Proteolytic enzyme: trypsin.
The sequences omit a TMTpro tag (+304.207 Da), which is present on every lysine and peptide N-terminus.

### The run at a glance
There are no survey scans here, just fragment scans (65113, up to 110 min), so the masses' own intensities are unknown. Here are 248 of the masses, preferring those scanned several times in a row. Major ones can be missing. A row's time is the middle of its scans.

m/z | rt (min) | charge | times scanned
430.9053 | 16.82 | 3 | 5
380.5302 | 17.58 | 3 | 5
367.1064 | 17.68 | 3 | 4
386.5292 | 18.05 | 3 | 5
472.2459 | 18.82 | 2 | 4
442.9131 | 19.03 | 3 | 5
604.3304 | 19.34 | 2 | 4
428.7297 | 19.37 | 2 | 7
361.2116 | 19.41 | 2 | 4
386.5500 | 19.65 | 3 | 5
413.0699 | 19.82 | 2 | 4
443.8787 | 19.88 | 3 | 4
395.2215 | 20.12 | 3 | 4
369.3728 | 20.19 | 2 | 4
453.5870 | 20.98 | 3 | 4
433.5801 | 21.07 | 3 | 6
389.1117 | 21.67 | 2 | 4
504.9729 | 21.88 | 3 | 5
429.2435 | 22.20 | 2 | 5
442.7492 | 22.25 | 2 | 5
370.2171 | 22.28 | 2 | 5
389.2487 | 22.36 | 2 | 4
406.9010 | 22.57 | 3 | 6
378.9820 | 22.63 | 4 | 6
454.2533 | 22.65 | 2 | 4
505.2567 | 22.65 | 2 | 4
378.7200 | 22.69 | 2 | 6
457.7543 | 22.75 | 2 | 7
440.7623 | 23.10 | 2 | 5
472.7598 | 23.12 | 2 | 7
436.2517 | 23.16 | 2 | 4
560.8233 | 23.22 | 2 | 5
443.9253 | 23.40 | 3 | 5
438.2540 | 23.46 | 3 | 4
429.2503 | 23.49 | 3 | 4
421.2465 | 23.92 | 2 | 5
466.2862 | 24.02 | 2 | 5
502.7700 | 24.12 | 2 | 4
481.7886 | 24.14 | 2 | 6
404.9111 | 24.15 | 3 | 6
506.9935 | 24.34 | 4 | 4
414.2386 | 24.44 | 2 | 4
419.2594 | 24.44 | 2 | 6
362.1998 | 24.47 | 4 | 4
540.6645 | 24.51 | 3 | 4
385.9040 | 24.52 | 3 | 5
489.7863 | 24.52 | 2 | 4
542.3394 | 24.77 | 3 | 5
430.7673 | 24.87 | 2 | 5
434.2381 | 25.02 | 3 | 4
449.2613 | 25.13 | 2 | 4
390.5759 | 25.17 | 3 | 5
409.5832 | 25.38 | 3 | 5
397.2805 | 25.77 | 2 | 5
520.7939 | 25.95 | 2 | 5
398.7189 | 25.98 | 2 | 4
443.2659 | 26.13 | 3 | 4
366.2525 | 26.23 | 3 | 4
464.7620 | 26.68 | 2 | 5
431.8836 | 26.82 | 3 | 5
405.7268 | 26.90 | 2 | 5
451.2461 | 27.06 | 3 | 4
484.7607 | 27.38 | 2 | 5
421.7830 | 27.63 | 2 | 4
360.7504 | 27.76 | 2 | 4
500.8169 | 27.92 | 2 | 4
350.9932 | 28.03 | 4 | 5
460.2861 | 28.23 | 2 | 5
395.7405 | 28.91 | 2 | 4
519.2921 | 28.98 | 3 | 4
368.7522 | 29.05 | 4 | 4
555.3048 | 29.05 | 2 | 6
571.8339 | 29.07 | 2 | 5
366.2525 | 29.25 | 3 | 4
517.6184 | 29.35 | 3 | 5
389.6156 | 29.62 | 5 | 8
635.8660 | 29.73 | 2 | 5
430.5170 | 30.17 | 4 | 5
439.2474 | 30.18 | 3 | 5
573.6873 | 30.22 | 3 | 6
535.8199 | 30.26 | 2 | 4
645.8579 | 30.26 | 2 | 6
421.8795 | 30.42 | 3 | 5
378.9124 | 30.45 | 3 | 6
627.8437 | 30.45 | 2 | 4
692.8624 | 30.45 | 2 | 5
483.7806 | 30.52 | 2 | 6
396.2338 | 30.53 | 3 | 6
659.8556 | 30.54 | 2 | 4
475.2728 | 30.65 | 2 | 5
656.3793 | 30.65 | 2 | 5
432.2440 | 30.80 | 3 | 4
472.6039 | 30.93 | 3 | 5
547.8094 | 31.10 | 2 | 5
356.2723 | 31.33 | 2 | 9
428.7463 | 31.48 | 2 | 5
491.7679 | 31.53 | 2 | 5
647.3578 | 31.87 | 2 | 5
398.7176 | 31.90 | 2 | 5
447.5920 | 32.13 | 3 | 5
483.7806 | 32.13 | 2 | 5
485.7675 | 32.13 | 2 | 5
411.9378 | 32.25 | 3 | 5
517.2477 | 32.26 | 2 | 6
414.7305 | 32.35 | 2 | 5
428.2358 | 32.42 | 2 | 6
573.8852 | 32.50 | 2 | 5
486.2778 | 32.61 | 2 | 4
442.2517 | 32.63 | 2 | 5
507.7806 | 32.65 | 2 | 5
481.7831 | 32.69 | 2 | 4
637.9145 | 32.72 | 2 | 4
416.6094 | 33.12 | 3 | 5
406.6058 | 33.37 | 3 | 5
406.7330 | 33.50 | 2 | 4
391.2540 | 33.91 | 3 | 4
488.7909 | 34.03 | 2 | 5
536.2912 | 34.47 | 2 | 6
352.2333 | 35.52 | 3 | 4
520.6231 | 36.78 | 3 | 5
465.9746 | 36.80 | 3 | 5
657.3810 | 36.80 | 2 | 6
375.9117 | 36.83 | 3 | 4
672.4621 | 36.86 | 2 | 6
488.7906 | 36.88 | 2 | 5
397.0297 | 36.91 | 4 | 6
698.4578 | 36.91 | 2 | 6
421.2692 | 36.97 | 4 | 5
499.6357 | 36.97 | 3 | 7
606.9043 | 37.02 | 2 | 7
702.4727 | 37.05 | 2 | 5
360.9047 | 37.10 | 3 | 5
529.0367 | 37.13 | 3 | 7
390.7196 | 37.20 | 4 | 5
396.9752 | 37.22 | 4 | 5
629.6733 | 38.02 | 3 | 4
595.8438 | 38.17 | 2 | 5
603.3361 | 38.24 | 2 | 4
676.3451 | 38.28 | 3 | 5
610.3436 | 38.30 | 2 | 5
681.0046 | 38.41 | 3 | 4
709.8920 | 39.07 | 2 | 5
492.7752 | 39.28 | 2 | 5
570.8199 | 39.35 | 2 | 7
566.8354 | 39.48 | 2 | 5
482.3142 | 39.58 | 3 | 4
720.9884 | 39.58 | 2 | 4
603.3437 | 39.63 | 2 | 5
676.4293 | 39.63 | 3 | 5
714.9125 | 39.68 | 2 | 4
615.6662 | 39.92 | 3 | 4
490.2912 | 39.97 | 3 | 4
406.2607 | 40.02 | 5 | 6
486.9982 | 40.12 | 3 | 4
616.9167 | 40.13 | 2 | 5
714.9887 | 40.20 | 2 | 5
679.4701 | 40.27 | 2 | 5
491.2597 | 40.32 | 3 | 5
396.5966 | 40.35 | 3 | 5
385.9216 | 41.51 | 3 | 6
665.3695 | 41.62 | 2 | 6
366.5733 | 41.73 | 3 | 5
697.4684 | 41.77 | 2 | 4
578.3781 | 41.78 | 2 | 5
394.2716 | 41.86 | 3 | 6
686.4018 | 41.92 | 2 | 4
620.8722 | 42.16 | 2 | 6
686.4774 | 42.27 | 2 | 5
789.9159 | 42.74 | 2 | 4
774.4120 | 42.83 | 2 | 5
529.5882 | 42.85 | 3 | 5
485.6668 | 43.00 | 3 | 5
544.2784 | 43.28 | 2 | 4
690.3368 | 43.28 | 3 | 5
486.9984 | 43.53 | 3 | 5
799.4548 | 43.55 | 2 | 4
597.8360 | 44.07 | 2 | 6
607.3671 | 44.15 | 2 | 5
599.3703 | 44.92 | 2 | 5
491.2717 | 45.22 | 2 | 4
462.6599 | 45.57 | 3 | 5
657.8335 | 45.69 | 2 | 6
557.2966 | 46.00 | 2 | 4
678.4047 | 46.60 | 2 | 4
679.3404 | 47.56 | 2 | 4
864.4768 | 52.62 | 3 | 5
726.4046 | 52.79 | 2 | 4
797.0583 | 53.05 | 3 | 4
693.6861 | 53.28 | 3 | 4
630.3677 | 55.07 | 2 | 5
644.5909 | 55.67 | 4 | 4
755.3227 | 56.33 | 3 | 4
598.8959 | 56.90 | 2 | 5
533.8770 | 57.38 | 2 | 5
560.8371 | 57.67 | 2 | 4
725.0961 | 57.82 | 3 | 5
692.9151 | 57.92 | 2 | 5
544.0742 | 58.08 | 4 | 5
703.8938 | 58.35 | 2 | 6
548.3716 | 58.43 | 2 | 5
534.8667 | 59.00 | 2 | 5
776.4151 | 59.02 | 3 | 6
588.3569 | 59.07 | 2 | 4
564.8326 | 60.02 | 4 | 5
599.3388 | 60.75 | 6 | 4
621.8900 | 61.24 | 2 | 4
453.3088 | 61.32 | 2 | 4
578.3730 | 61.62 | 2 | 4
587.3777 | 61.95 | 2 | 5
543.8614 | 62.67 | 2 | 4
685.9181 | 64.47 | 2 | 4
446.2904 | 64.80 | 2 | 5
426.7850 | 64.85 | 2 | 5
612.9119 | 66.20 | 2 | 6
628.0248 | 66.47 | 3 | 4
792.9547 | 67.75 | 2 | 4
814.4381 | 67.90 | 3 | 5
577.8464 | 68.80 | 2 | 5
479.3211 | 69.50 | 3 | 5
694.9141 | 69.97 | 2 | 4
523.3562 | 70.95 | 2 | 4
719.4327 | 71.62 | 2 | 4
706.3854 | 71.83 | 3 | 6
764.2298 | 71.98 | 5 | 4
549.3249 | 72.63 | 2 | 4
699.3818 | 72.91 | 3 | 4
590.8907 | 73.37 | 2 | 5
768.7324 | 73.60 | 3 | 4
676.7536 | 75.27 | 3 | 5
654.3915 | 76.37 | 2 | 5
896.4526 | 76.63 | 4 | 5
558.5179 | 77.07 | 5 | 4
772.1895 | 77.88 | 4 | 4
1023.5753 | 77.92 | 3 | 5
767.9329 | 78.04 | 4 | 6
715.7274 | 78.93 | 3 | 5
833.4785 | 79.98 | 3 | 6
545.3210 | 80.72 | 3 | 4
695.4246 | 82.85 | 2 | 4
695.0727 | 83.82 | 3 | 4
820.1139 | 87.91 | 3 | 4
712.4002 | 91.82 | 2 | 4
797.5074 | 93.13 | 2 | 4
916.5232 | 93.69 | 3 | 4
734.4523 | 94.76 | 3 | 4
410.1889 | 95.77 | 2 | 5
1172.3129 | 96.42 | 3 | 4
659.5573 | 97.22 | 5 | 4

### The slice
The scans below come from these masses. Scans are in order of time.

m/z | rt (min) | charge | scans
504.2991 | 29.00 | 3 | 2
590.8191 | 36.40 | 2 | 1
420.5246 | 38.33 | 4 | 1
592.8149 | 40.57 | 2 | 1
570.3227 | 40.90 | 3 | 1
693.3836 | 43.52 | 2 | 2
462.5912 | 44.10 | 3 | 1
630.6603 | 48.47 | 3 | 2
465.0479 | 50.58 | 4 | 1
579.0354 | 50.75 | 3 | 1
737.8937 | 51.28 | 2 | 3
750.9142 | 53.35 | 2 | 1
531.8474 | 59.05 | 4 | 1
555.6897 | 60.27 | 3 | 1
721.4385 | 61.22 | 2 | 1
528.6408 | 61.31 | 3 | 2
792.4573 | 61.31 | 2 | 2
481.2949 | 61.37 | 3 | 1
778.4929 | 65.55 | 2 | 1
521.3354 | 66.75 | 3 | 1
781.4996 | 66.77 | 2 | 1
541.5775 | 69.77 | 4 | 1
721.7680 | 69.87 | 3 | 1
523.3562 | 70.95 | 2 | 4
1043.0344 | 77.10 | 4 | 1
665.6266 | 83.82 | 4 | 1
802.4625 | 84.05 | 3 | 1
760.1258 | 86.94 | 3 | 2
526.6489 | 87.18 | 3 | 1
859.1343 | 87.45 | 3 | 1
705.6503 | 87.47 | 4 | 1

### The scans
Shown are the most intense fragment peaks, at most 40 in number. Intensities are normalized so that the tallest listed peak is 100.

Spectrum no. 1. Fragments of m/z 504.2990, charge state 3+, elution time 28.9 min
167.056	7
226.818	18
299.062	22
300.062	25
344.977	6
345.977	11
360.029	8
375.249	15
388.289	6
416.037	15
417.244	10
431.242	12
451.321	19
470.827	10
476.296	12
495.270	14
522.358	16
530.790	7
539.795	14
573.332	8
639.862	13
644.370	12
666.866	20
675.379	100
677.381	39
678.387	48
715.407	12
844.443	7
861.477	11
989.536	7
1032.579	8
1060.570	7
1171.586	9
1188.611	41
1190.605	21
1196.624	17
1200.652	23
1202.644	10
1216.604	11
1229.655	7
Ranked matches:
1) REAAEQAK (0.90)
Fragment assignments:
167.056	7	unknown
226.818	18	unknown
299.062	22	unknown
300.062	25	unknown
344.977	6	unknown
345.977	11	unknown
360.029	8	unknown
375.249	15	unknown
388.289	6	unknown
416.037	15	unknown
417.244	10	unknown
431.242	12	b(5)++
451.321	19	y(1)+
470.827	10	unknown
476.296	12	unknown
495.270	14	b(6)++
522.358	16	y(2)+
530.790	7	b(7)++
539.795	14	unknown
573.332	8	b(2)-NH3+
639.862	13	unknown
644.370	12	b(3)-NH3+
666.866	20	unknown
675.379	100	unknown
677.381	39	unknown
678.387	48	unknown
715.407	12	b(4)-NH3+
844.443	7	b(5)-NH3+
861.477	11	b(5)+
989.536	7	b(6)+
1032.579	8	a(7)+
1060.570	7	b(7)+
1171.586	9	unknown
1188.611	41	unknown
1190.605	21	unknown
1196.624	17	unknown
1200.652	23	unknown
1202.644	10	unknown
1216.604	11	unknown
1229.655	7	unknown

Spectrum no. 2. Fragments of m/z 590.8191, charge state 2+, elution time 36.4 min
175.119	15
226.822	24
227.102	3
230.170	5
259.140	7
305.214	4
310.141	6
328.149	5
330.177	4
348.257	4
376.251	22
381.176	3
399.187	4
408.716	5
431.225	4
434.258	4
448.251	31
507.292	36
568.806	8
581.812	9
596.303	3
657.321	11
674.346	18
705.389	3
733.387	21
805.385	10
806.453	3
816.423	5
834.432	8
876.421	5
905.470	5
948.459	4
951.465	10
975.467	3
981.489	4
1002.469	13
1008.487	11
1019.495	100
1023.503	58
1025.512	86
Ranked matches:
1) AMPETATR (0.99)
Fragment assignments:
175.119	15	y(1)+
226.822	24	unknown
227.102	3	unknown
230.170	5	unknown
259.140	7	y(2)-NH3+
305.214	4	intact tag
310.141	6	PET-H2O internal
328.149	5	PET internal
330.177	4	y(3)-NH3+
348.257	4	a(1)+
376.251	22	b(1)+
381.176	3	unknown
399.187	4	PETA internal
408.716	5	unknown
431.225	4	y(4)-NH3+
434.258	4	unknown
448.251	31	y(4)+
507.292	36	b(2)+
568.806	8	unknown
581.812	9	precursor-H2O++
596.303	3	unknown
657.321	11	y(6)-NH3+
674.346	18	y(6)+
705.389	3	a(4)+
733.387	21	b(4)+
805.385	10	y(7)+
806.453	3	unknown
816.423	5	b(5)-H2O+
834.432	8	b(5)+
876.421	5	unknown
905.470	5	b(6)+
948.459	4	unknown
951.465	10	unknown
975.467	3	unknown
981.489	4	unknown
1002.469	13	unknown
1008.487	11	unknown
1019.495	100	unknown
1023.503	58	unknown
1025.512	86	unknown

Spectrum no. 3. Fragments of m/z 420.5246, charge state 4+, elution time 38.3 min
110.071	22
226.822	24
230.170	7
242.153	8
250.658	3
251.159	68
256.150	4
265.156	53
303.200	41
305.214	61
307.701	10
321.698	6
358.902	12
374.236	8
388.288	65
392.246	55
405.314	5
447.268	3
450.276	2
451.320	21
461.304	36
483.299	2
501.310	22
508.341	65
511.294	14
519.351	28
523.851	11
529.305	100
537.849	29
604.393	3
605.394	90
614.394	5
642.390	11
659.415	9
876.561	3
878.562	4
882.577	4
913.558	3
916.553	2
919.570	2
Ranked matches:
1) SHLKPGK (0.99)
Fragment assignments:
110.071	22	imm. H
226.822	24	unknown
230.170	7	unknown
242.153	8	unknown
250.658	3	unknown
251.159	68	unknown
256.150	4	b(2)-H2O++
265.156	53	b(2)++
303.200	41	y(3)++
305.214	61	intact tag
307.701	10	unknown
321.698	6	b(3)++
358.902	12	b(4)+++
374.236	8	unknown
388.288	65	unknown
392.246	55	b(1)+
405.314	5	unknown
447.268	3	unknown
450.276	2	unknown
451.320	21	y(1)+
461.304	36	unknown
483.299	2	unknown
501.310	22	a(2)+
508.341	65	y(2)+
511.294	14	b(2)-H2O+
519.351	28	y(4)++
523.851	11	unknown
529.305	100	b(2)+
537.849	29	b(4)++
604.393	3	unknown
605.394	90	y(3)+
614.394	5	a(3)+
642.390	11	b(3)+
659.415	9	unknown
876.561	3	unknown
878.562	4	unknown
882.577	4	unknown
913.558	3	unknown
916.553	2	unknown
919.570	2	unknown

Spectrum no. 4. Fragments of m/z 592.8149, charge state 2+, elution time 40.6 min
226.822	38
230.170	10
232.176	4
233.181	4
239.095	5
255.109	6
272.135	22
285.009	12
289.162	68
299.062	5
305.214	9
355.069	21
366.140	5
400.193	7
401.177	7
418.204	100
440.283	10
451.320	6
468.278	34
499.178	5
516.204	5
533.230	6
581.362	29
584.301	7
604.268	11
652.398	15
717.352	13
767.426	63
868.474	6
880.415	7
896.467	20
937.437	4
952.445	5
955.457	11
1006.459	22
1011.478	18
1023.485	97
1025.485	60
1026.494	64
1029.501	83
Ranked matches:
1) YLADENR (0.95)
Fragment assignments:
226.822	38	unknown
230.170	10	unknown
232.176	4	unknown
233.181	4	unknown
239.095	5	unknown
255.109	6	unknown
272.135	22	y(2)-NH3+
285.009	12	unknown
289.162	68	y(2)+
299.062	5	unknown
305.214	9	intact tag
355.069	21	unknown
366.140	5	unknown
400.193	7	y(3)-H2O+
401.177	7	y(3)-NH3+
418.204	100	y(3)+
440.283	10	a(1)+
451.320	6	unknown
468.278	34	b(1)+
499.178	5	unknown
516.204	5	y(4)-NH3+
533.230	6	y(4)+
581.362	29	b(2)+
584.301	7	precursor-NH3++
604.268	11	y(5)+
652.398	15	b(3)+
717.352	13	y(6)+
767.426	63	b(4)+
868.474	6	a(5)+
880.415	7	unknown
896.467	20	b(5)+
937.437	4	unknown
952.445	5	unknown
955.457	11	unknown
1006.459	22	unknown
1011.478	18	unknown
1023.485	97	unknown
1025.485	60	unknown
1026.494	64	unknown
1029.501	83	unknown

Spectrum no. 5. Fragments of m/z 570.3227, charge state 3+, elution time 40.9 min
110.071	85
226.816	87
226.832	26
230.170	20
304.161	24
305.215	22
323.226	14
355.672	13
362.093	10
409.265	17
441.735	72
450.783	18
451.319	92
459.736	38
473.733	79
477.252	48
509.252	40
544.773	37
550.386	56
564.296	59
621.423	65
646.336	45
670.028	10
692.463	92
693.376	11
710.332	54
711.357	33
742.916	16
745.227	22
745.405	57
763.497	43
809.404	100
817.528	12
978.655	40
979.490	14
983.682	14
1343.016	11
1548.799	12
Ranked matches:
1) M[Oxidation]EEVHAAAVK (0.99)
Fragment assignments:
110.071	85	imm. H
226.816	87	unknown
226.832	26	unknown
230.170	20	unknown
304.161	24	unknown
305.215	22	intact tag
323.226	14	unknown
355.672	13	unknown
362.093	10	unknown
409.265	17	unknown
441.735	72	unknown
450.783	18	y(6)++
451.319	92	y(1)+
459.736	38	unknown
473.733	79	b(5)++
477.252	48	unknown
509.252	40	b(6)++
544.773	37	b(7)++
550.386	56	y(2)+
564.296	59	unknown
621.423	65	y(3)+
646.336	45	b(3)-CH4SO+
670.028	10	unknown
692.463	92	y(4)+
693.376	11	unknown
710.332	54	b(3)+
711.357	33	unknown
742.916	16	unknown
745.227	22	unknown
745.405	57	b(4)-CH4SO+
763.497	43	y(5)+
809.404	100	b(4)+
817.528	12	unknown
978.655	40	unknown
979.490	14	unknown
983.682	14	unknown
1343.016	11	unknown
1548.799	12	unknown

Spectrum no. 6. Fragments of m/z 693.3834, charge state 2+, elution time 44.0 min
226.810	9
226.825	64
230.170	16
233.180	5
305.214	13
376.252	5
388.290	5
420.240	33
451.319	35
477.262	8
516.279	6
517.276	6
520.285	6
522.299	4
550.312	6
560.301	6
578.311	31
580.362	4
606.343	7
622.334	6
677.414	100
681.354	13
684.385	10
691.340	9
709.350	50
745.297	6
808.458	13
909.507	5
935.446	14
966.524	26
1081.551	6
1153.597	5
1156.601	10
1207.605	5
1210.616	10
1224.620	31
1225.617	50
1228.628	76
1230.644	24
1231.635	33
Ranked matches:
1) DGTMPEK (0.99)
Fragment assignments:
226.810	9	unknown
226.825	64	unknown
230.170	16	unknown
233.180	5	unknown
305.214	13	intact tag
376.252	5	unknown
388.290	5	unknown
420.240	33	b(1)+
451.319	35	y(1)+
477.262	8	b(2)+
516.279	6	unknown
517.276	6	unknown
520.285	6	unknown
522.299	4	unknown
550.312	6	a(3)+
560.301	6	b(3)-H2O+
578.311	31	b(3)+
580.362	4	y(2)+
606.343	7	unknown
622.334	6	unknown
677.414	100	y(3)+
681.354	13	a(4)+
684.385	10	unknown
691.340	9	b(4)-H2O+
709.350	50	b(4)+
745.297	6	unknown
808.458	13	y(4)+
909.507	5	y(5)+
935.446	14	b(6)+
966.524	26	y(6)+
1081.551	6	unknown
1153.597	5	unknown
1156.601	10	unknown
1207.605	5	unknown
1210.616	10	unknown
1224.620	31	unknown
1225.617	50	unknown
1228.628	76	unknown
1230.644	24	unknown
1231.635	33	unknown

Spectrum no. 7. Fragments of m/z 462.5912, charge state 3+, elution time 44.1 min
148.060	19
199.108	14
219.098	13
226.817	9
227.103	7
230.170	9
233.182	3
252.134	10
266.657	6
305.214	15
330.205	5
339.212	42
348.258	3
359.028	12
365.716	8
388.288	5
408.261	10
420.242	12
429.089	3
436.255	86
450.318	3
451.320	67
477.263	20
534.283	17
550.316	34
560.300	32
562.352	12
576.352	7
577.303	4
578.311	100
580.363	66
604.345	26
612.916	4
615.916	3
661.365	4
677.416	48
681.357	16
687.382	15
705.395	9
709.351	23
The same neutral mass as scan 6, in a different charge state and at about the same time. The peaks in common include that scan's b(1)+, b(2)+, b(3)+, b(4)+, y(1)+, y(2)+ and y(3)+.
Ranked matches:
1) DGTMPEK (0.98)
Fragment assignments:
148.060	19	unknown
199.108	14	PE-CO internal
219.098	13	unknown
226.817	9	unknown
227.103	7	PE internal
230.170	9	unknown
233.182	3	unknown
252.134	10	unknown
266.657	6	unknown
305.214	15	intact tag
330.205	5	y(3)-H2O++
339.212	42	y(3)++
348.258	3	unknown
359.028	12	unknown
365.716	8	unknown
388.288	5	unknown
408.261	10	unknown
420.242	12	b(1)+
429.089	3	unknown
436.255	86	unknown
450.318	3	unknown
451.320	67	y(1)+
477.263	20	b(2)+
534.283	17	unknown
550.316	34	a(3)+
560.300	32	b(3)-H2O+
562.352	12	y(2)-H2O+
576.352	7	unknown
577.303	4	unknown
578.311	100	b(3)+
580.363	66	y(2)+
604.345	26	unknown
612.916	4	unknown
615.916	3	unknown
661.365	4	unknown
677.416	48	y(3)+
681.357	16	a(4)+
687.382	15	unknown
705.395	9	unknown
709.351	23	b(4)+

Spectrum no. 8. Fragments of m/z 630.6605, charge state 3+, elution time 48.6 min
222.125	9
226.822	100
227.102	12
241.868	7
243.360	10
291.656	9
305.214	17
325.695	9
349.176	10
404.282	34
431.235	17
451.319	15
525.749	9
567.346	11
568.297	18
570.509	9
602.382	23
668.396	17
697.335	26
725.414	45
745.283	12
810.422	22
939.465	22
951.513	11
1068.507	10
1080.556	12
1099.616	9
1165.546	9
Ranked matches:
1) VYTGPEELEHQQR (0.99)
Fragment assignments:
222.125	9	unknown
226.822	100	unknown
227.102	12	PE internal
241.868	7	unknown
243.360	10	unknown
291.656	9	unknown
305.214	17	intact tag
325.695	9	unknown
349.176	10	y(5)++
404.282	34	b(1)+
431.235	17	y(3)+
451.319	15	unknown
525.749	9	y(8)-H2O++
567.346	11	b(2)+
568.297	18	y(4)+
570.509	9	unknown
602.382	23	unknown
668.396	17	b(3)+
697.335	26	y(5)+
725.414	45	b(4)+
745.283	12	unknown
810.422	22	y(6)+
939.465	22	y(7)+
951.513	11	b(6)+
1068.507	10	y(8)+
1080.556	12	b(7)+
1099.616	9	unknown
1165.546	9	y(9)+

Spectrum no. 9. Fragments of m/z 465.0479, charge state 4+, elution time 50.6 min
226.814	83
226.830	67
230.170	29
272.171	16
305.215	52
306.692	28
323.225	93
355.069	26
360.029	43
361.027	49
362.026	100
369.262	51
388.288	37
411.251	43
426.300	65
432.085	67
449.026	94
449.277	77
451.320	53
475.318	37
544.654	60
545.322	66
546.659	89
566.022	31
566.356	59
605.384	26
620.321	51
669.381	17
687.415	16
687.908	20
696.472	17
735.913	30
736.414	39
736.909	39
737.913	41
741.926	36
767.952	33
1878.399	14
Ranked matches: none found

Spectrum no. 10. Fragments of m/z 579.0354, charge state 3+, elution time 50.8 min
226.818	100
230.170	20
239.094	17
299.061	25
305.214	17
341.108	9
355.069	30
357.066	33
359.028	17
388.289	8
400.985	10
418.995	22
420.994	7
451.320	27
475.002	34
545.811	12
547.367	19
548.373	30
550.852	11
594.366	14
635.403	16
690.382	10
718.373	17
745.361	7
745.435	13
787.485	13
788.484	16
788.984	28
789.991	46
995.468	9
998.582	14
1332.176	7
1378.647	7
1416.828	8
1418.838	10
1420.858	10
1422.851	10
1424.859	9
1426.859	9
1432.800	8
Ranked matches:
1) KSYISPK (0.80)
Fragment assignments:
226.818	100	unknown
230.170	20	unknown
239.094	17	unknown
299.061	25	unknown
305.214	17	intact tag
341.108	9	unknown
355.069	30	unknown
357.066	33	unknown
359.028	17	unknown
388.289	8	unknown
400.985	10	unknown
418.995	22	unknown
420.994	7	unknown
451.320	27	y(1)+
475.002	34	unknown
545.811	12	unknown
547.367	19	unknown
548.373	30	y(2)+
550.852	11	b(4)++
594.366	14	b(5)++
635.403	16	y(3)+
690.382	10	unknown
718.373	17	unknown
745.361	7	unknown
745.435	13	unknown
787.485	13	unknown
788.484	16	unknown
788.984	28	unknown
789.991	46	unknown
995.468	9	unknown
998.582	14	y(6)+
1332.176	7	unknown
1378.647	7	unknown
1416.828	8	unknown
1418.838	10	unknown
1420.858	10	unknown
1422.851	10	unknown
1424.859	9	unknown
1426.859	9	unknown
1432.800	8	unknown

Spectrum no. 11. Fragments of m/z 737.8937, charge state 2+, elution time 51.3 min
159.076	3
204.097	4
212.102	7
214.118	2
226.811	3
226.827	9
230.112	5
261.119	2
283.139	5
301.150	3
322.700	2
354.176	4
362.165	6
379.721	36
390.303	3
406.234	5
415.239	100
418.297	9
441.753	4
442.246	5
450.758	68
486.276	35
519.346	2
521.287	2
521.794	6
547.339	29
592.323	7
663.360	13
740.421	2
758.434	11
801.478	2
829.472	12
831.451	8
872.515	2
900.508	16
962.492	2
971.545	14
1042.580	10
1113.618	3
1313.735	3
Ranked matches:
1) IEPNAAAAATGAN (0.99)
Fragment assignments:
159.076	3	unknown
204.097	4	y(2)+
212.102	7	ATG-H2O internal
214.118	2	AAA internal
226.811	3	unknown
226.827	9	unknown
230.112	5	ATG internal
261.119	2	y(3)+
283.139	5	PNA internal
301.150	3	AATG internal
322.700	2	unknown
354.176	4	PNAA internal
362.165	6	y(4)+
379.721	36	unknown
390.303	3	a(1)+
406.234	5	unknown
415.239	100	unknown
418.297	9	b(1)+
441.753	4	unknown
442.246	5	unknown
450.758	68	unknown
486.276	35	unknown
519.346	2	a(2)+
521.287	2	unknown
521.794	6	unknown
547.339	29	b(2)+
592.323	7	unknown
663.360	13	unknown
740.421	2	b(4)-H2O+
758.434	11	b(4)+
801.478	2	a(5)+
829.472	12	b(5)+
831.451	8	unknown
872.515	2	a(6)+
900.508	16	b(6)+
962.492	2	unknown
971.545	14	b(7)+
1042.580	10	b(8)+
1113.618	3	b(9)+
1313.735	3	unknown

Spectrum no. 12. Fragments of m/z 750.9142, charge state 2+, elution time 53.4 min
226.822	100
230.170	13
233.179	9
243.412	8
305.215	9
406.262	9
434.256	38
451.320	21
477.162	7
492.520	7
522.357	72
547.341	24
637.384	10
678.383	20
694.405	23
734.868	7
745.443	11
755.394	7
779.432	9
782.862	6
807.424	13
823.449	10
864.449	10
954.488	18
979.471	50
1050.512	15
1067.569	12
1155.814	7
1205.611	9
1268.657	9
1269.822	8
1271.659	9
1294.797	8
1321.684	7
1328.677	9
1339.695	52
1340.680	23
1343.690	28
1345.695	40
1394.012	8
Ranked matches:
1) ELMEGN[Deamidated]AK (0.99)
Fragment assignments:
226.822	100	unknown
230.170	13	unknown
233.179	9	unknown
243.412	8	unknown
305.215	9	intact tag
406.262	9	a(1)+
434.256	38	b(1)+
451.320	21	y(1)+
477.162	7	unknown
492.520	7	unknown
522.357	72	y(2)+
547.341	24	b(2)+
637.384	10	y(3)+
678.383	20	b(3)+
694.405	23	y(4)+
734.868	7	unknown
745.443	11	unknown
755.394	7	unknown
779.432	9	a(4)+
782.862	6	unknown
807.424	13	b(4)+
823.449	10	y(5)+
864.449	10	b(5)+
954.488	18	y(6)+
979.471	50	b(6)+
1050.512	15	b(7)+
1067.569	12	y(7)+
1155.814	7	unknown
1205.611	9	unknown
1268.657	9	unknown
1269.822	8	unknown
1271.659	9	unknown
1294.797	8	unknown
1321.684	7	unknown
1328.677	9	unknown
1339.695	52	unknown
1340.680	23	unknown
1343.690	28	unknown
1345.695	40	unknown
1394.012	8	unknown

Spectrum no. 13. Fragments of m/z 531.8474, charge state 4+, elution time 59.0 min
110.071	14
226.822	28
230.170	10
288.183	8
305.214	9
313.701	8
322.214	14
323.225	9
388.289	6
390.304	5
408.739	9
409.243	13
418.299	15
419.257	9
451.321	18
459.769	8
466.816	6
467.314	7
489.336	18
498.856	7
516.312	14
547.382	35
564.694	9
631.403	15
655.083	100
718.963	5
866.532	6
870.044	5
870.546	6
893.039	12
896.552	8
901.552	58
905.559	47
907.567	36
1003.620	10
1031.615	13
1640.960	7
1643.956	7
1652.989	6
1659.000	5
Ranked matches:
1) NRLETLPLKK (0.99)
Fragment assignments:
110.071	14	unknown
226.822	28	unknown
230.170	10	unknown
288.183	8	b(2)++
305.214	9	intact tag
313.701	8	unknown
322.214	14	unknown
323.225	9	unknown
388.289	6	unknown
390.304	5	unknown
408.739	9	unknown
409.243	13	b(4)++
418.299	15	unknown
419.257	9	b(1)+
451.321	18	y(1)+
459.769	8	b(5)++
466.816	6	unknown
467.314	7	unknown
489.336	18	unknown
498.856	7	y(3)++
516.312	14	b(6)++
547.382	35	y(4)++
564.694	9	unknown
631.403	15	unknown
655.083	100	unknown
718.963	5	y(7)++
866.532	6	unknown
870.044	5	unknown
870.546	6	unknown
893.039	12	unknown
896.552	8	unknown
901.552	58	unknown
905.559	47	unknown
907.567	36	unknown
1003.620	10	a(6)+
1031.615	13	b(6)+
1640.960	7	unknown
1643.956	7	unknown
1652.989	6	unknown
1659.000	5	unknown

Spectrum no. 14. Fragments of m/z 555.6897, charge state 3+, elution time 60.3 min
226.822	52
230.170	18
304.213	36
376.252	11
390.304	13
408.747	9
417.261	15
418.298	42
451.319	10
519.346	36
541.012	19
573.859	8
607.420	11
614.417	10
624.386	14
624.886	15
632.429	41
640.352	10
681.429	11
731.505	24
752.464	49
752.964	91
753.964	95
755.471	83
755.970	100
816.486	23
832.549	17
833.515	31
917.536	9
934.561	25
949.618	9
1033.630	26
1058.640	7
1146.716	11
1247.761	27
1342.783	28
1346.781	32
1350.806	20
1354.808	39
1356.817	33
Ranked matches:
1) LTIVTPEKR (0.99)
Fragment assignments:
226.822	52	unknown
230.170	18	unknown
304.213	36	y(2)++
376.252	11	unknown
390.304	13	a(1)+
408.747	9	y(4)-NH3++
417.261	15	y(4)++
418.298	42	b(1)+
451.319	10	unknown
519.346	36	b(2)+
541.012	19	unknown
573.859	8	y(7)++
607.420	11	y(2)+
614.417	10	b(3)-H2O+
624.386	14	y(8)++
624.886	15	y(8)++ iso1
632.429	41	b(3)+
640.352	10	unknown
681.429	11	unknown
731.505	24	unknown
752.464	49	unknown
752.964	91	unknown
753.964	95	unknown
755.471	83	unknown
755.970	100	unknown
816.486	23	y(4)-NH3+
832.549	17	b(5)+
833.515	31	y(4)+
917.536	9	y(5)-NH3+
934.561	25	y(5)+
949.618	9	unknown
1033.630	26	y(6)+
1058.640	7	b(7)+
1146.716	11	y(7)+
1247.761	27	y(8)+
1342.783	28	unknown
1346.781	32	unknown
1350.806	20	unknown
1354.808	39	unknown
1356.817	33	unknown

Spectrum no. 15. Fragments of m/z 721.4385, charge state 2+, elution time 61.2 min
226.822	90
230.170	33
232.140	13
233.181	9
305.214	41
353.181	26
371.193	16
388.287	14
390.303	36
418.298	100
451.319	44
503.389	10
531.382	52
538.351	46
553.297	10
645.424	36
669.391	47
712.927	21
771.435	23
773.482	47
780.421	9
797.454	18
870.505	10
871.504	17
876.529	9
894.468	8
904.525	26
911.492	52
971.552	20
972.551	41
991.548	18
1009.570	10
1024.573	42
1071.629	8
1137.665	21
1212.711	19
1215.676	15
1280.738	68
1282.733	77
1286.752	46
Ranked matches:
1) LINQMSK (0.99)
Fragment assignments:
226.822	90	unknown
230.170	33	unknown
232.140	13	unknown
233.181	9	unknown
305.214	41	intact tag
353.181	26	unknown
371.193	16	unknown
388.287	14	unknown
390.303	36	a(1)+
418.298	100	b(1)+
451.319	44	y(1)+
503.389	10	a(2)+
531.382	52	b(2)+
538.351	46	y(2)+
553.297	10	unknown
645.424	36	b(3)+
669.391	47	y(3)+
712.927	21	precursor-NH3++
771.435	23	unknown
773.482	47	b(4)+
780.421	9	y(4)-NH3+
797.454	18	y(4)+
870.505	10	unknown
871.504	17	unknown
876.529	9	a(5)+
894.468	8	y(5)-NH3+
904.525	26	b(5)+
911.492	52	y(5)+
971.552	20	unknown
972.551	41	unknown
991.548	18	b(6)+
1009.570	10	unknown
1024.573	42	y(6)+
1071.629	8	unknown
1137.665	21	unknown
1212.711	19	unknown
1215.676	15	unknown
1280.738	68	unknown
1282.733	77	unknown
1286.752	46	unknown

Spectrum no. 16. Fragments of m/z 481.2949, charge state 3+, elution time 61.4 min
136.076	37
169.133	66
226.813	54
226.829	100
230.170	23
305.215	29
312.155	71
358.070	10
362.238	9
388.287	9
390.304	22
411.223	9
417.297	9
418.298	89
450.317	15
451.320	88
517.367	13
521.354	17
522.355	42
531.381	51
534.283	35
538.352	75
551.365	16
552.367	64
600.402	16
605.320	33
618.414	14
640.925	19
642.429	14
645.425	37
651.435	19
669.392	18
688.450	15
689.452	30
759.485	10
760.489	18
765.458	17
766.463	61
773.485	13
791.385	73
Same neutral mass as scan 15, in a different charge state and at about the same time. Recurring here: scan 15's b(1)+, b(2)+, b(3)+, b(4)+, y(1)+, y(2)+ and y(3)+.
Ranked matches:
1) LINQMSK (0.99)
Fragment assignments:
136.076	37	unknown
169.133	66	unknown
226.813	54	unknown
226.829	100	unknown
230.170	23	unknown
305.215	29	intact tag
312.155	71	unknown
358.070	10	unknown
362.238	9	unknown
388.287	9	unknown
390.304	22	a(1)+
411.223	9	unknown
417.297	9	unknown
418.298	89	b(1)+
450.317	15	unknown
451.320	88	y(1)+
517.367	13	unknown
521.354	17	unknown
522.355	42	unknown
531.381	51	b(2)+
534.283	35	unknown
538.352	75	y(2)+
551.365	16	unknown
552.367	64	unknown
600.402	16	unknown
605.320	33	unknown
618.414	14	unknown
640.925	19	unknown
642.429	14	unknown
645.425	37	b(3)+
651.435	19	unknown
669.392	18	y(3)+
688.450	15	unknown
689.452	30	unknown
759.485	10	unknown
760.489	18	unknown
765.458	17	unknown
766.463	61	unknown
773.485	13	b(4)+
791.385	73	unknown

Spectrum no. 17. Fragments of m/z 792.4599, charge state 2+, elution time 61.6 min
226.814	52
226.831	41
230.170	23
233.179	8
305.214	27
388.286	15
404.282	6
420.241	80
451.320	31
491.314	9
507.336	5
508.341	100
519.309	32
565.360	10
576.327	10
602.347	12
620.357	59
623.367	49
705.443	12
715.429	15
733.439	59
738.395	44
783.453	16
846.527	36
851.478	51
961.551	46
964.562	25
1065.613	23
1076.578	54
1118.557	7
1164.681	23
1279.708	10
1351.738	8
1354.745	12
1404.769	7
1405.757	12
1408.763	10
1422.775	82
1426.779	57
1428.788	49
Ranked matches:
1) DVTIIDDGK (0.99)
Fragment assignments:
226.814	52	unknown
226.831	41	unknown
230.170	23	unknown
233.179	8	unknown
305.214	27	intact tag
388.286	15	unknown
404.282	6	unknown
420.241	80	b(1)+
451.320	31	y(1)+
491.314	9	a(2)+
507.336	5	unknown
508.341	100	y(2)+
519.309	32	b(2)+
565.360	10	unknown
576.327	10	unknown
602.347	12	b(3)-H2O+
620.357	59	b(3)+
623.367	49	y(3)+
705.443	12	a(4)+
715.429	15	b(4)-H2O+
733.439	59	b(4)+
738.395	44	y(4)+
783.453	16	precursor-H2O++
846.527	36	b(5)+
851.478	51	y(5)+
961.551	46	b(6)+
964.562	25	y(6)+
1065.613	23	y(7)+
1076.578	54	b(7)+
1118.557	7	unknown
1164.681	23	y(8)+
1279.708	10	unknown
1351.738	8	unknown
1354.745	12	unknown
1404.769	7	unknown
1405.757	12	unknown
1408.763	10	unknown
1422.775	82	unknown
1426.779	57	unknown
1428.788	49	unknown

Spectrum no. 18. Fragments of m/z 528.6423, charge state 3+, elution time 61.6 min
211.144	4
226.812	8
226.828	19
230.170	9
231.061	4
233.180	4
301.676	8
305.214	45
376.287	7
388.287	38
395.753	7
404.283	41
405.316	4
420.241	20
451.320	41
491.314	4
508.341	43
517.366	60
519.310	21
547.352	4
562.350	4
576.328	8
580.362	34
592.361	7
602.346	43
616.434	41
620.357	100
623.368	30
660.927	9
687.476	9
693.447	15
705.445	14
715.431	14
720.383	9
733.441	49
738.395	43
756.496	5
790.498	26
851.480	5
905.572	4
Same neutral mass as scan 17, in a different charge state and at about the same time. Recurring here: that scan's b(2)+, b(3)+, b(4)+, y(1)+, y(2)+, y(3)+, y(4)+ and y(5)+.
Ranked matches:
1) DVTIIDDGK (0.99)
Fragment assignments:
211.144	4	unknown
226.812	8	unknown
226.828	19	unknown
230.170	9	unknown
231.061	4	DD internal
233.180	4	unknown
301.676	8	unknown
305.214	45	intact tag
376.287	7	unknown
388.287	38	unknown
395.753	7	unknown
404.283	41	unknown
405.316	4	unknown
420.241	20	b(1)+
451.320	41	y(1)+
491.314	4	a(2)+
508.341	43	y(2)+
517.366	60	unknown
519.310	21	b(2)+
547.352	4	unknown
562.350	4	unknown
576.328	8	unknown
580.362	34	unknown
592.361	7	a(3)+
602.346	43	b(3)-H2O+
616.434	41	unknown
620.357	100	b(3)+
623.368	30	y(3)+
660.927	9	unknown
687.476	9	unknown
693.447	15	unknown
705.445	14	a(4)+
715.431	14	b(4)-H2O+
720.383	9	y(4)-H2O+
733.441	49	b(4)+
738.395	43	y(4)+
756.496	5	unknown
790.498	26	unknown
851.480	5	y(5)+
905.572	4	unknown
Probably co-isolated: VIVASNKPLEK [z=4] - b(2)+ 517.366, y(2)+ 580.362, b(3)+ 616.434, b(4)+ 687.476, y(3)+ 693.447, y(4)+ 790.498

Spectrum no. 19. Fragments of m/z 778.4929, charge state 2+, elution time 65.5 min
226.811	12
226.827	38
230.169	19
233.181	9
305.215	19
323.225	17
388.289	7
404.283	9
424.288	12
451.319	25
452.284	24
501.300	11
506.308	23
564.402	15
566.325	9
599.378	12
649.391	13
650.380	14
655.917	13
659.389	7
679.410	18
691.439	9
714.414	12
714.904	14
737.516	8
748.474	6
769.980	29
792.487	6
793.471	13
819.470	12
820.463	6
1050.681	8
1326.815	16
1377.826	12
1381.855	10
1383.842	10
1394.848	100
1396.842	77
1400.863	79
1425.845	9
Ranked matches:
1) KIAEFIAR (0.98)
Fragment assignments:
226.811	12	unknown
226.827	38	unknown
230.169	19	unknown
233.181	9	unknown
305.215	19	intact tag
323.225	17	unknown
388.289	7	unknown
404.283	9	unknown
424.288	12	unknown
451.319	25	unknown
452.284	24	unknown
501.300	11	unknown
506.308	23	y(4)+
564.402	15	unknown
566.325	9	unknown
599.378	12	b(5)++
649.391	13	unknown
650.380	14	unknown
655.917	13	b(6)++
659.389	7	unknown
679.410	18	unknown
691.439	9	b(7)++
714.414	12	unknown
714.904	14	unknown
737.516	8	b(1)+
748.474	6	unknown
769.980	29	precursor-NH3++
792.487	6	unknown
793.471	13	unknown
819.470	12	y(7)+
820.463	6	unknown
1050.681	8	b(4)+
1326.815	16	unknown
1377.826	12	unknown
1381.855	10	b(7)+
1383.842	10	unknown
1394.848	100	unknown
1396.842	77	unknown
1400.863	79	unknown
1425.845	9	unknown

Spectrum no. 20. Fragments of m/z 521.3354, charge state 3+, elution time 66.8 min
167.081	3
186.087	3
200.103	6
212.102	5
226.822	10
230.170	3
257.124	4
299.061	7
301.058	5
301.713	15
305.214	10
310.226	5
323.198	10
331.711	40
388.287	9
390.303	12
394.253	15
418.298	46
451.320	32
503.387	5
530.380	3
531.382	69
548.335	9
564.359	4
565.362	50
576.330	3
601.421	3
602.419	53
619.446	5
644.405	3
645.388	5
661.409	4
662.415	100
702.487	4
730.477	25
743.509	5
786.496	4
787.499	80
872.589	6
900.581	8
Ranked matches:
1) LIAQGLPNK (0.99)
Fragment assignments:
167.081	3	unknown
186.087	3	QG internal
200.103	6	AQ internal
212.102	5	PN internal
226.822	10	unknown
230.170	3	unknown
257.124	4	AQG internal
299.061	7	unknown
301.058	5	unknown
301.713	15	unknown
305.214	10	intact tag
310.226	5	unknown
323.198	10	y(3)-NH3++
331.711	40	y(3)++
388.287	9	unknown
390.303	12	a(1)+
394.253	15	unknown
418.298	46	b(1)+
451.320	32	y(1)+
503.387	5	a(2)+
530.380	3	unknown
531.382	69	b(2)+
548.335	9	y(2)-NH3+
564.359	4	unknown
565.362	50	y(2)+
576.330	3	unknown
601.421	3	unknown
602.419	53	b(3)+
619.446	5	unknown
644.405	3	y(3)-H2O+
645.388	5	y(3)-NH3+
661.409	4	unknown
662.415	100	y(3)+
702.487	4	a(4)+
730.477	25	b(4)+
743.509	5	unknown
786.496	4	unknown
787.499	80	b(5)+
872.589	6	a(6)+
900.581	8	b(6)+

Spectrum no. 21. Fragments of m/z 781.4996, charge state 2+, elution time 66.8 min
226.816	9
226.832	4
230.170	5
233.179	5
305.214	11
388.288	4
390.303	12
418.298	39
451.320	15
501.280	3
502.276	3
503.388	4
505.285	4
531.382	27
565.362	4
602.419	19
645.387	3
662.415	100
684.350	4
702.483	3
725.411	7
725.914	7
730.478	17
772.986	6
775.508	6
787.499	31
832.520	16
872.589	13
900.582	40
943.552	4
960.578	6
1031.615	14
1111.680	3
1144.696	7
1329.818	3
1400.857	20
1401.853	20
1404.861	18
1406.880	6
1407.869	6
The same neutral mass as scan 20, at another charge and at about the same time. Shared peaks include that scan's b(2)+, b(3)+, b(4)+, b(5)+, b(6)+, y(1)+, y(2)+ and y(3)+.
Ranked matches:
1) LIAQGLPNK (0.99)
Fragment assignments:
226.816	9	unknown
226.832	4	unknown
230.170	5	unknown
233.179	5	unknown
305.214	11	intact tag
388.288	4	unknown
390.303	12	a(1)+
418.298	39	b(1)+
451.320	15	y(1)+
501.280	3	unknown
502.276	3	unknown
503.388	4	a(2)+
505.285	4	unknown
531.382	27	b(2)+
565.362	4	y(2)+
602.419	19	b(3)+
645.387	3	y(3)-NH3+
662.415	100	y(3)+
684.350	4	unknown
702.483	3	a(4)+
725.411	7	unknown
725.914	7	unknown
730.478	17	b(4)+
772.986	6	precursor-NH3++
775.508	6	unknown
787.499	31	b(5)+
832.520	16	y(5)+
872.589	13	a(6)+
900.582	40	b(6)+
943.552	4	y(6)-NH3+
960.578	6	y(6)+
1031.615	14	y(7)+
1111.680	3	b(8)+
1144.696	7	y(8)+
1329.818	3	unknown
1400.857	20	unknown
1401.853	20	unknown
1404.861	18	unknown
1406.880	6	unknown
1407.869	6	unknown

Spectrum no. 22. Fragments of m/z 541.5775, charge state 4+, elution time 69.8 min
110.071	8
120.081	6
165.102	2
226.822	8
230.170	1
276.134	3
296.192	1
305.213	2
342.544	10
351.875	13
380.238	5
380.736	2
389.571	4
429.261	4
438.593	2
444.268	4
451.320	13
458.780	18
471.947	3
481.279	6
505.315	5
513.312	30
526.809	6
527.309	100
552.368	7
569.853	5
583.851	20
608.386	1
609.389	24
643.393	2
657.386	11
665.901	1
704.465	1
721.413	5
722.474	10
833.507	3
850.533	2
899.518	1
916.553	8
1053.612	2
Ranked matches:
1) RGIEVGHIFQLGTK (0.99)
Fragment assignments:
110.071	8	imm. H
120.081	6	imm. F
165.102	2	unknown
226.822	8	unknown
230.170	1	unknown
276.134	3	FQ internal
296.192	1	y(3)-H2O++
305.213	2	intact tag
342.544	10	unknown
351.875	13	b(7)+++
380.238	5	unknown
380.736	2	b(4)++
389.571	4	b(8)+++
429.261	4	unknown
438.593	2	b(9)+++
444.268	4	unknown
451.320	13	y(1)+
458.780	18	b(6)++
471.947	3	unknown
481.279	6	b(10)+++
505.315	5	unknown
513.312	30	unknown
526.809	6	unknown
527.309	100	b(7)++
552.368	7	y(2)+
569.853	5	unknown
583.851	20	b(8)++
608.386	1	unknown
609.389	24	y(3)+
643.393	2	unknown
657.386	11	b(9)++
665.901	1	unknown
704.465	1	y(4)-H2O+
721.413	5	b(10)++
722.474	10	y(4)+
833.507	3	y(5)-NH3+
850.533	2	y(5)+
899.518	1	unknown
916.553	8	b(6)+
1053.612	2	b(7)+

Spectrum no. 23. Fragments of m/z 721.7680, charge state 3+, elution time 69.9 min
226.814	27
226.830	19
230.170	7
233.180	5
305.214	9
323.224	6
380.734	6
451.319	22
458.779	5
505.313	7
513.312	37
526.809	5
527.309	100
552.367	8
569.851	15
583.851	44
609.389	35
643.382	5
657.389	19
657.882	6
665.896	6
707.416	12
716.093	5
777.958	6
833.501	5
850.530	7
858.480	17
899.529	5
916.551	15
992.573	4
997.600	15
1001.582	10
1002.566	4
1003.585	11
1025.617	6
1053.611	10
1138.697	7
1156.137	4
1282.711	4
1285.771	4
The same neutral mass as scan 22, at another charge and at about the same time. Recurring here: that scan's b(7)+, b(7)++, b(8)++, b(9)++, y(1)+, y(2)+, y(3)+ and y(5)+.
Ranked matches:
1) RGIEVGHIFQLGTK (0.99)
Fragment assignments:
226.814	27	unknown
226.830	19	unknown
230.170	7	unknown
233.180	5	unknown
305.214	9	intact tag
323.224	6	unknown
380.734	6	b(4)++
451.319	22	y(1)+
458.779	5	b(6)++
505.313	7	unknown
513.312	37	unknown
526.809	5	unknown
527.309	100	b(7)++
552.367	8	y(2)+
569.851	15	unknown
583.851	44	b(8)++
609.389	35	y(3)+
643.382	5	unknown
657.389	19	b(9)++
657.882	6	unknown
665.896	6	unknown
707.416	12	unknown
716.093	5	precursor-NH3+++
777.958	6	b(11)++
833.501	5	y(5)-NH3+
850.530	7	y(5)+
858.480	17	unknown
899.529	5	b(6)-NH3+
916.551	15	b(6)+
992.573	4	unknown
997.600	15	y(6)+
1001.582	10	unknown
1002.566	4	unknown
1003.585	11	unknown
1025.617	6	a(7)+
1053.611	10	b(7)+
1138.697	7	unknown
1156.137	4	unknown
1282.711	4	unknown
1285.771	4	unknown

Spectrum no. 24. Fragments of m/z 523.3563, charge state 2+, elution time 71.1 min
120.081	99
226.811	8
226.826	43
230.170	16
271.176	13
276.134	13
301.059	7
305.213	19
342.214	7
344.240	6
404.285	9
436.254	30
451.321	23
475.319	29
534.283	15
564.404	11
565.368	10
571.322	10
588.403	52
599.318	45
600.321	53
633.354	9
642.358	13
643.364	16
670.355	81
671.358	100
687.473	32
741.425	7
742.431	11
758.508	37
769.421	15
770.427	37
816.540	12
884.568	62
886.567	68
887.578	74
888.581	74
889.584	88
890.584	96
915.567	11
Ranked matches:
1) GLIVALR (0.90)
Fragment assignments:
120.081	99	unknown
226.811	8	unknown
226.826	43	unknown
230.170	16	unknown
271.176	13	y(2)-NH3+
276.134	13	unknown
301.059	7	unknown
305.213	19	intact tag
342.214	7	y(3)-NH3+
344.240	6	unknown
404.285	9	unknown
436.254	30	unknown
451.321	23	unknown
475.319	29	b(2)+
534.283	15	unknown
564.404	11	unknown
565.368	10	unknown
571.322	10	unknown
588.403	52	b(3)+
599.318	45	unknown
600.321	53	unknown
633.354	9	unknown
642.358	13	unknown
643.364	16	unknown
670.355	81	unknown
671.358	100	unknown
687.473	32	b(4)+
741.425	7	unknown
742.431	11	unknown
758.508	37	b(5)+
769.421	15	unknown
770.427	37	unknown
816.540	12	unknown
884.568	62	unknown
886.567	68	unknown
887.578	74	unknown
888.581	74	unknown
889.584	88	unknown
890.584	96	unknown
915.567	11	unknown

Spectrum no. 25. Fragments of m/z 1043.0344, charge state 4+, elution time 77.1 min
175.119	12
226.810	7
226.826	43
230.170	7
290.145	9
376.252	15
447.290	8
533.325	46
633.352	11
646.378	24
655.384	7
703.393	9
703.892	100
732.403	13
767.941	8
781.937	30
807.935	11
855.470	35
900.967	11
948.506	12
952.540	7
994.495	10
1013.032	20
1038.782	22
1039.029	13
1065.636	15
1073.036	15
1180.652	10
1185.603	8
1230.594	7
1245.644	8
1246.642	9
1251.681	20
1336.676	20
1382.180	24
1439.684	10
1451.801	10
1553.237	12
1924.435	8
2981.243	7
Ranked matches:
1) AAGEKPEN[Deamidated]GVFWESAGEGEYTVADITKEDR (0.99)
Fragment assignments:
175.119	12	y(1)+
226.810	7	unknown
226.826	43	unknown
230.170	7	unknown
290.145	9	y(2)+
376.252	15	b(1)+
447.290	8	b(2)+
533.325	46	b(5)++
633.352	11	b(4)+
646.378	24	b(7)++
655.384	7	unknown
703.393	9	unknown
703.892	100	b(8)++
732.403	13	b(9)++
767.941	8	unknown
781.937	30	b(10)++
807.935	11	y(11)++
855.470	35	b(11)++
900.967	11	y(13)++
948.506	12	b(12)++
952.540	7	y(5)+
994.495	10	unknown
1013.032	20	b(13)++
1038.782	22	precursor-NH3++++
1039.029	13	precursor-NH3++++ iso1
1065.636	15	unknown
1073.036	15	y(17)++
1180.652	10	y(7)+
1185.603	8	unknown
1230.594	7	y(19)++
1245.644	8	unknown
1246.642	9	unknown
1251.681	20	y(8)+
1336.676	20	unknown
1382.180	24	y(22)++
1439.684	10	y(23)++
1451.801	10	y(10)+
1553.237	12	unknown
1924.435	8	unknown
2981.243	7	unknown

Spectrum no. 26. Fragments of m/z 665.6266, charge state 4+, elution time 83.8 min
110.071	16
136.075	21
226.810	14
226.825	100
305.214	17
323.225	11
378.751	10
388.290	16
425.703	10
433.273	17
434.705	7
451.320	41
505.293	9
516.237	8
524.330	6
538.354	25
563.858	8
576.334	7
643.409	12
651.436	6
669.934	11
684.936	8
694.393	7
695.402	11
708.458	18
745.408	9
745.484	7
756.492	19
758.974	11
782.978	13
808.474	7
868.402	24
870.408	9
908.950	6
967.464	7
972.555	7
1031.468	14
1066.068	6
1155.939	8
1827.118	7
Ranked matches:
1) AEM[Oxidation]SEYLFDKLGLSK (0.99)
Fragment assignments:
110.071	16	unknown
136.075	21	imm. Y
226.810	14	unknown
226.825	100	unknown
305.214	17	intact tag
323.225	11	unknown
378.751	10	unknown
388.290	16	unknown
425.703	10	unknown
433.273	17	unknown
434.705	7	unknown
451.320	41	y(1)+
505.293	9	b(2)+
516.237	8	unknown
524.330	6	unknown
538.354	25	y(2)+
563.858	8	unknown
576.334	7	unknown
643.409	12	unknown
651.436	6	y(3)+
669.934	11	unknown
684.936	8	y(7)++
694.393	7	unknown
695.402	11	FDK internal
708.458	18	y(4)+
745.408	9	unknown
745.484	7	unknown
756.492	19	unknown
758.974	11	unknown
782.978	13	unknown
808.474	7	unknown
868.402	24	b(5)+
870.408	9	unknown
908.950	6	unknown
967.464	7	b(6)-CH4SO+
972.555	7	unknown
1031.468	14	b(6)+
1066.068	6	unknown
1155.939	8	unknown
1827.118	7	unknown

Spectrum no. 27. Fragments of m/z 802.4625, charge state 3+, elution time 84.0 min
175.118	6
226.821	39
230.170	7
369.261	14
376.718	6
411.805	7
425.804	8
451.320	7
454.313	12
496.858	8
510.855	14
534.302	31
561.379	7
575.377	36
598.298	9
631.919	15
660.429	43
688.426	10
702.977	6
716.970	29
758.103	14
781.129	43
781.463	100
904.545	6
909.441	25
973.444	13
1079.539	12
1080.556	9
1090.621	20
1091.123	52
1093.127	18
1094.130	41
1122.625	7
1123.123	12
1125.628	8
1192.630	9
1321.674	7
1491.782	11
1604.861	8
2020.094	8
Ranked matches:
1) KIGLELGLPYDM[Oxidation]LYR (0.99)
Fragment assignments:
175.118	6	y(1)+
226.821	39	unknown
230.170	7	unknown
369.261	14	b(1)++
376.718	6	unknown
411.805	7	unknown
425.804	8	b(2)++
451.320	7	unknown
454.313	12	b(3)++
496.858	8	unknown
510.855	14	b(4)++
534.302	31	y(4)-CH4SO+
561.379	7	unknown
575.377	36	b(5)++
598.298	9	y(4)+
631.919	15	b(6)++
660.429	43	b(7)++
688.426	10	unknown
702.977	6	unknown
716.970	29	b(8)++
758.103	14	unknown
781.129	43	precursor-CH4SO+++
781.463	100	precursor-CH4SO+++ iso1
904.545	6	b(11)++
909.441	25	y(7)-CH4SO+
973.444	13	y(7)+
1079.539	12	unknown
1080.556	9	unknown
1090.621	20	unknown
1091.123	52	unknown
1093.127	18	unknown
1094.130	41	unknown
1122.625	7	unknown
1123.123	12	unknown
1125.628	8	unknown
1192.630	9	y(10)-CH4SO+
1321.674	7	y(11)-CH4SO+
1491.782	11	y(13)-CH4SO+
1604.861	8	y(14)-CH4SO+
2020.094	8	unknown

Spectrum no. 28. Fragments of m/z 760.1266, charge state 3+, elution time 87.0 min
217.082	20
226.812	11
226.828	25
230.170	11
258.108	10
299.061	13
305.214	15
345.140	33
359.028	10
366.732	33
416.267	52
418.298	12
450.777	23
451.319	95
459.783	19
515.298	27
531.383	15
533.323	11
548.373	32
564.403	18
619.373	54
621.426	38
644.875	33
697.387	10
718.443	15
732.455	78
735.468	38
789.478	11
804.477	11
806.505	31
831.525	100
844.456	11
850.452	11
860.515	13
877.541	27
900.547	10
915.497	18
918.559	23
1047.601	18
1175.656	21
Ranked matches:
1) SLNLVSEQLLAANGLK (0.99)
Fragment assignments:
217.082	20	SE internal
226.812	11	unknown
226.828	25	unknown
230.170	11	unknown
258.108	10	EQ internal
299.061	13	unknown
305.214	15	intact tag
345.140	33	SEQ internal
359.028	10	unknown
366.732	33	unknown
416.267	52	unknown
418.298	12	unknown
450.777	23	unknown
451.319	95	y(1)+
459.783	19	unknown
515.298	27	unknown
531.383	15	unknown
533.323	11	unknown
548.373	32	unknown
564.403	18	y(2)+
619.373	54	b(3)+
621.426	38	y(3)+
644.875	33	unknown
697.387	10	unknown
718.443	15	y(4)-NH3+
732.455	78	b(4)+
735.468	38	y(4)+
789.478	11	y(5)-NH3+
804.477	11	unknown
806.505	31	y(5)+
831.525	100	b(5)+
844.456	11	unknown
850.452	11	unknown
860.515	13	y(6)-NH3+
877.541	27	y(6)+
900.547	10	b(6)-H2O+
915.497	18	unknown
918.559	23	b(6)+
1047.601	18	b(7)+
1175.656	21	b(8)+

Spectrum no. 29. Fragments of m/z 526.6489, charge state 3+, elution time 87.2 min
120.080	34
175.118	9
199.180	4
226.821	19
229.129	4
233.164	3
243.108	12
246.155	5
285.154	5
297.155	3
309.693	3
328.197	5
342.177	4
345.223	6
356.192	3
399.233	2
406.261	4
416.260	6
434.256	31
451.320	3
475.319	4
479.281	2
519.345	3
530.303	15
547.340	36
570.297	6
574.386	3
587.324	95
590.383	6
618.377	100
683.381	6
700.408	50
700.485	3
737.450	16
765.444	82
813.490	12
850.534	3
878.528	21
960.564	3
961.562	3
Ranked matches:
1) EIAFLIGNAVAR (0.99)
Fragment assignments:
120.080	34	imm. F
175.118	9	y(1)+
199.180	4	unknown
226.821	19	unknown
229.129	4	y(2)-NH3+
233.164	3	unknown
243.108	12	GNA internal
246.155	5	y(2)+
285.154	5	IGN internal
297.155	3	unknown
309.693	3	unknown
328.197	5	y(3)-NH3+
342.177	4	GNAV internal
345.223	6	y(3)+
356.192	3	IGNA internal
399.233	2	y(4)-NH3+
406.261	4	a(1)+
416.260	6	y(4)+
434.256	31	b(1)+
451.320	3	unknown
475.319	4	unknown
479.281	2	unknown
519.345	3	a(2)+
530.303	15	y(5)+
547.340	36	b(2)+
570.297	6	y(6)-NH3+
574.386	3	unknown
587.324	95	y(6)+
590.383	6	a(3)+
618.377	100	b(3)+
683.381	6	y(7)-NH3+
700.408	50	y(7)+
700.485	3	unknown
737.450	16	a(4)+
765.444	82	b(4)+
813.490	12	y(8)+
850.534	3	a(5)+
878.528	21	b(5)+
960.564	3	y(9)+
961.562	3	y(9)+ iso1

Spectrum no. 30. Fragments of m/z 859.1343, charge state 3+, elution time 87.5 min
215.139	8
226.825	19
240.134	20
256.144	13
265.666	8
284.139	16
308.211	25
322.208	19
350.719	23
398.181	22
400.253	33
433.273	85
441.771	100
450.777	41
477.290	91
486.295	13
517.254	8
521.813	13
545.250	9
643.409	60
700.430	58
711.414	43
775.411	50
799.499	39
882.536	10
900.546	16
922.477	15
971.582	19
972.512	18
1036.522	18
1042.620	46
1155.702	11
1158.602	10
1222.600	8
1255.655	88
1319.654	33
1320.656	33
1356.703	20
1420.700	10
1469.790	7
Ranked matches:
1) QPIGVTAAITPWNFPSAMITR (0.65)
2) QPIGVTAAITPWNFPAAM[Oxidation]ITR (0.25)
The fragments do not clearly separate these candidates.
Fragment assignments (top candidate):
215.139	8	IT internal
226.825	19	unknown
240.134	20	unknown
256.144	13	PW-CO internal
265.666	8	unknown
284.139	16	PW internal
308.211	25	unknown
322.208	19	unknown
350.719	23	unknown
398.181	22	PWN internal
400.253	33	unknown
433.273	85	b(1)+
441.771	100	unknown
450.777	41	unknown
477.290	91	unknown
486.295	13	unknown
517.254	8	unknown
521.813	13	unknown
545.250	9	PWNF internal
643.409	60	b(3)+
700.430	58	b(4)+
711.414	43	unknown
775.411	50	y(7)+
799.499	39	b(5)+
882.536	10	b(6)-H2O+
900.546	16	b(6)+
922.477	15	y(8)+
971.582	19	b(7)+
972.512	18	unknown
1036.522	18	y(9)+
1042.620	46	b(8)+
1155.702	11	b(9)+
1158.602	10	unknown
1222.600	8	y(10)+
1255.655	88	unknown
1319.654	33	y(11)+
1320.656	33	y(11)+ iso1
1356.703	20	unknown
1420.700	10	y(12)+
1469.790	7	unknown

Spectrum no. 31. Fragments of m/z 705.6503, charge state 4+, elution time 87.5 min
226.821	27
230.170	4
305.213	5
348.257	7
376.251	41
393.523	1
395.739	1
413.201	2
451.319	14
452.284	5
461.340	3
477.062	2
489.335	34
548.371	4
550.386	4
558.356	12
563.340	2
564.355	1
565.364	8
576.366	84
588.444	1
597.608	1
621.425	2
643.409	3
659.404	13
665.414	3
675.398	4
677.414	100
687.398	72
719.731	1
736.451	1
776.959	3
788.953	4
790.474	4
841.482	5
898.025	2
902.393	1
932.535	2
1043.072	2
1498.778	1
Ranked matches:
1) FIPQLVVLSHNELSSDADVK (0.90)
Fragment assignments:
226.821	27	unknown
230.170	4	unknown
305.213	5	intact tag
348.257	7	unknown
376.251	41	unknown
393.523	1	unknown
395.739	1	unknown
413.201	2	unknown
451.319	14	y(1)+
452.284	5	b(1)+
461.340	3	unknown
477.062	2	unknown
489.335	34	unknown
548.371	4	unknown
550.386	4	y(2)+
558.356	12	unknown
563.340	2	unknown
564.355	1	unknown
565.364	8	b(2)+
576.366	84	unknown
588.444	1	unknown
597.608	1	unknown
621.425	2	unknown
643.409	3	unknown
659.404	13	unknown
665.414	3	y(3)+
675.398	4	unknown
677.414	100	unknown
687.398	72	unknown
719.731	1	unknown
736.451	1	y(4)+
776.959	3	b(11)++
788.953	4	unknown
790.474	4	b(4)+
841.482	5	b(12)++
898.025	2	b(13)++
902.393	1	unknown
932.535	2	b(14)-H2O++
1043.072	2	unknown
1498.778	1	unknown

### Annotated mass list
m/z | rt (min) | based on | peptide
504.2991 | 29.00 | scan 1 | REAAEQAK
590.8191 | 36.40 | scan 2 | AMPETATR
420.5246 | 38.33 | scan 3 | SHLKPGK
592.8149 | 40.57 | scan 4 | YLADENR
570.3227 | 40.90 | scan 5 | M[Oxidation]EEVHAAAVK
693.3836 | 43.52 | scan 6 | DGTMPEK
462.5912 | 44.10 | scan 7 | DGTMPEK
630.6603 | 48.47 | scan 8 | VYTGPEELEHQQR
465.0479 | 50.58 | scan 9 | not assigned
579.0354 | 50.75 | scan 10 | KSYISPK (uncertain)
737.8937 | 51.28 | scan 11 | IEPNAAAAATGAN
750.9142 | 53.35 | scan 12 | ELMEGN[Deamidated]AK
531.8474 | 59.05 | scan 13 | NRLETLPLKK
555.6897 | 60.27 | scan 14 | LTIVTPEKR
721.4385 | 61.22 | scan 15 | LINQMSK
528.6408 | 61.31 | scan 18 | DVTIIDDGK
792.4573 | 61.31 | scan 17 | DVTIIDDGK
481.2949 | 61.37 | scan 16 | LINQMSK
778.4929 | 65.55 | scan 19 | KIAEFIAR
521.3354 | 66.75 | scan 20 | LIAQGLPNK
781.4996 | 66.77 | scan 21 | LIAQGLPNK
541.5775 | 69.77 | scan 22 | RGIEVGHIFQLGTK
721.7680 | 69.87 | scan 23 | RGIEVGHIFQLGTK
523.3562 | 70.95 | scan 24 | GLIVALR
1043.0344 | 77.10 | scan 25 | AAGEKPEN[Deamidated]GVFWESAGEGEYTVADITKEDR
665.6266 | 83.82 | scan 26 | AEM[Oxidation]SEYLFDKLGLSK
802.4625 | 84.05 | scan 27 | KIGLELGLPYDM[Oxidation]LYR
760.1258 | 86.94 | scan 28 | SLNLVSEQLLAANGLK
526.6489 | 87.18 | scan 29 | EIAFLIGNAVAR
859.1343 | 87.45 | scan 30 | QPIGVTAAITPWNFPSAMITR (uncertain)
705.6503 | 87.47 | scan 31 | FIPQLVVLSHNELSSDADVK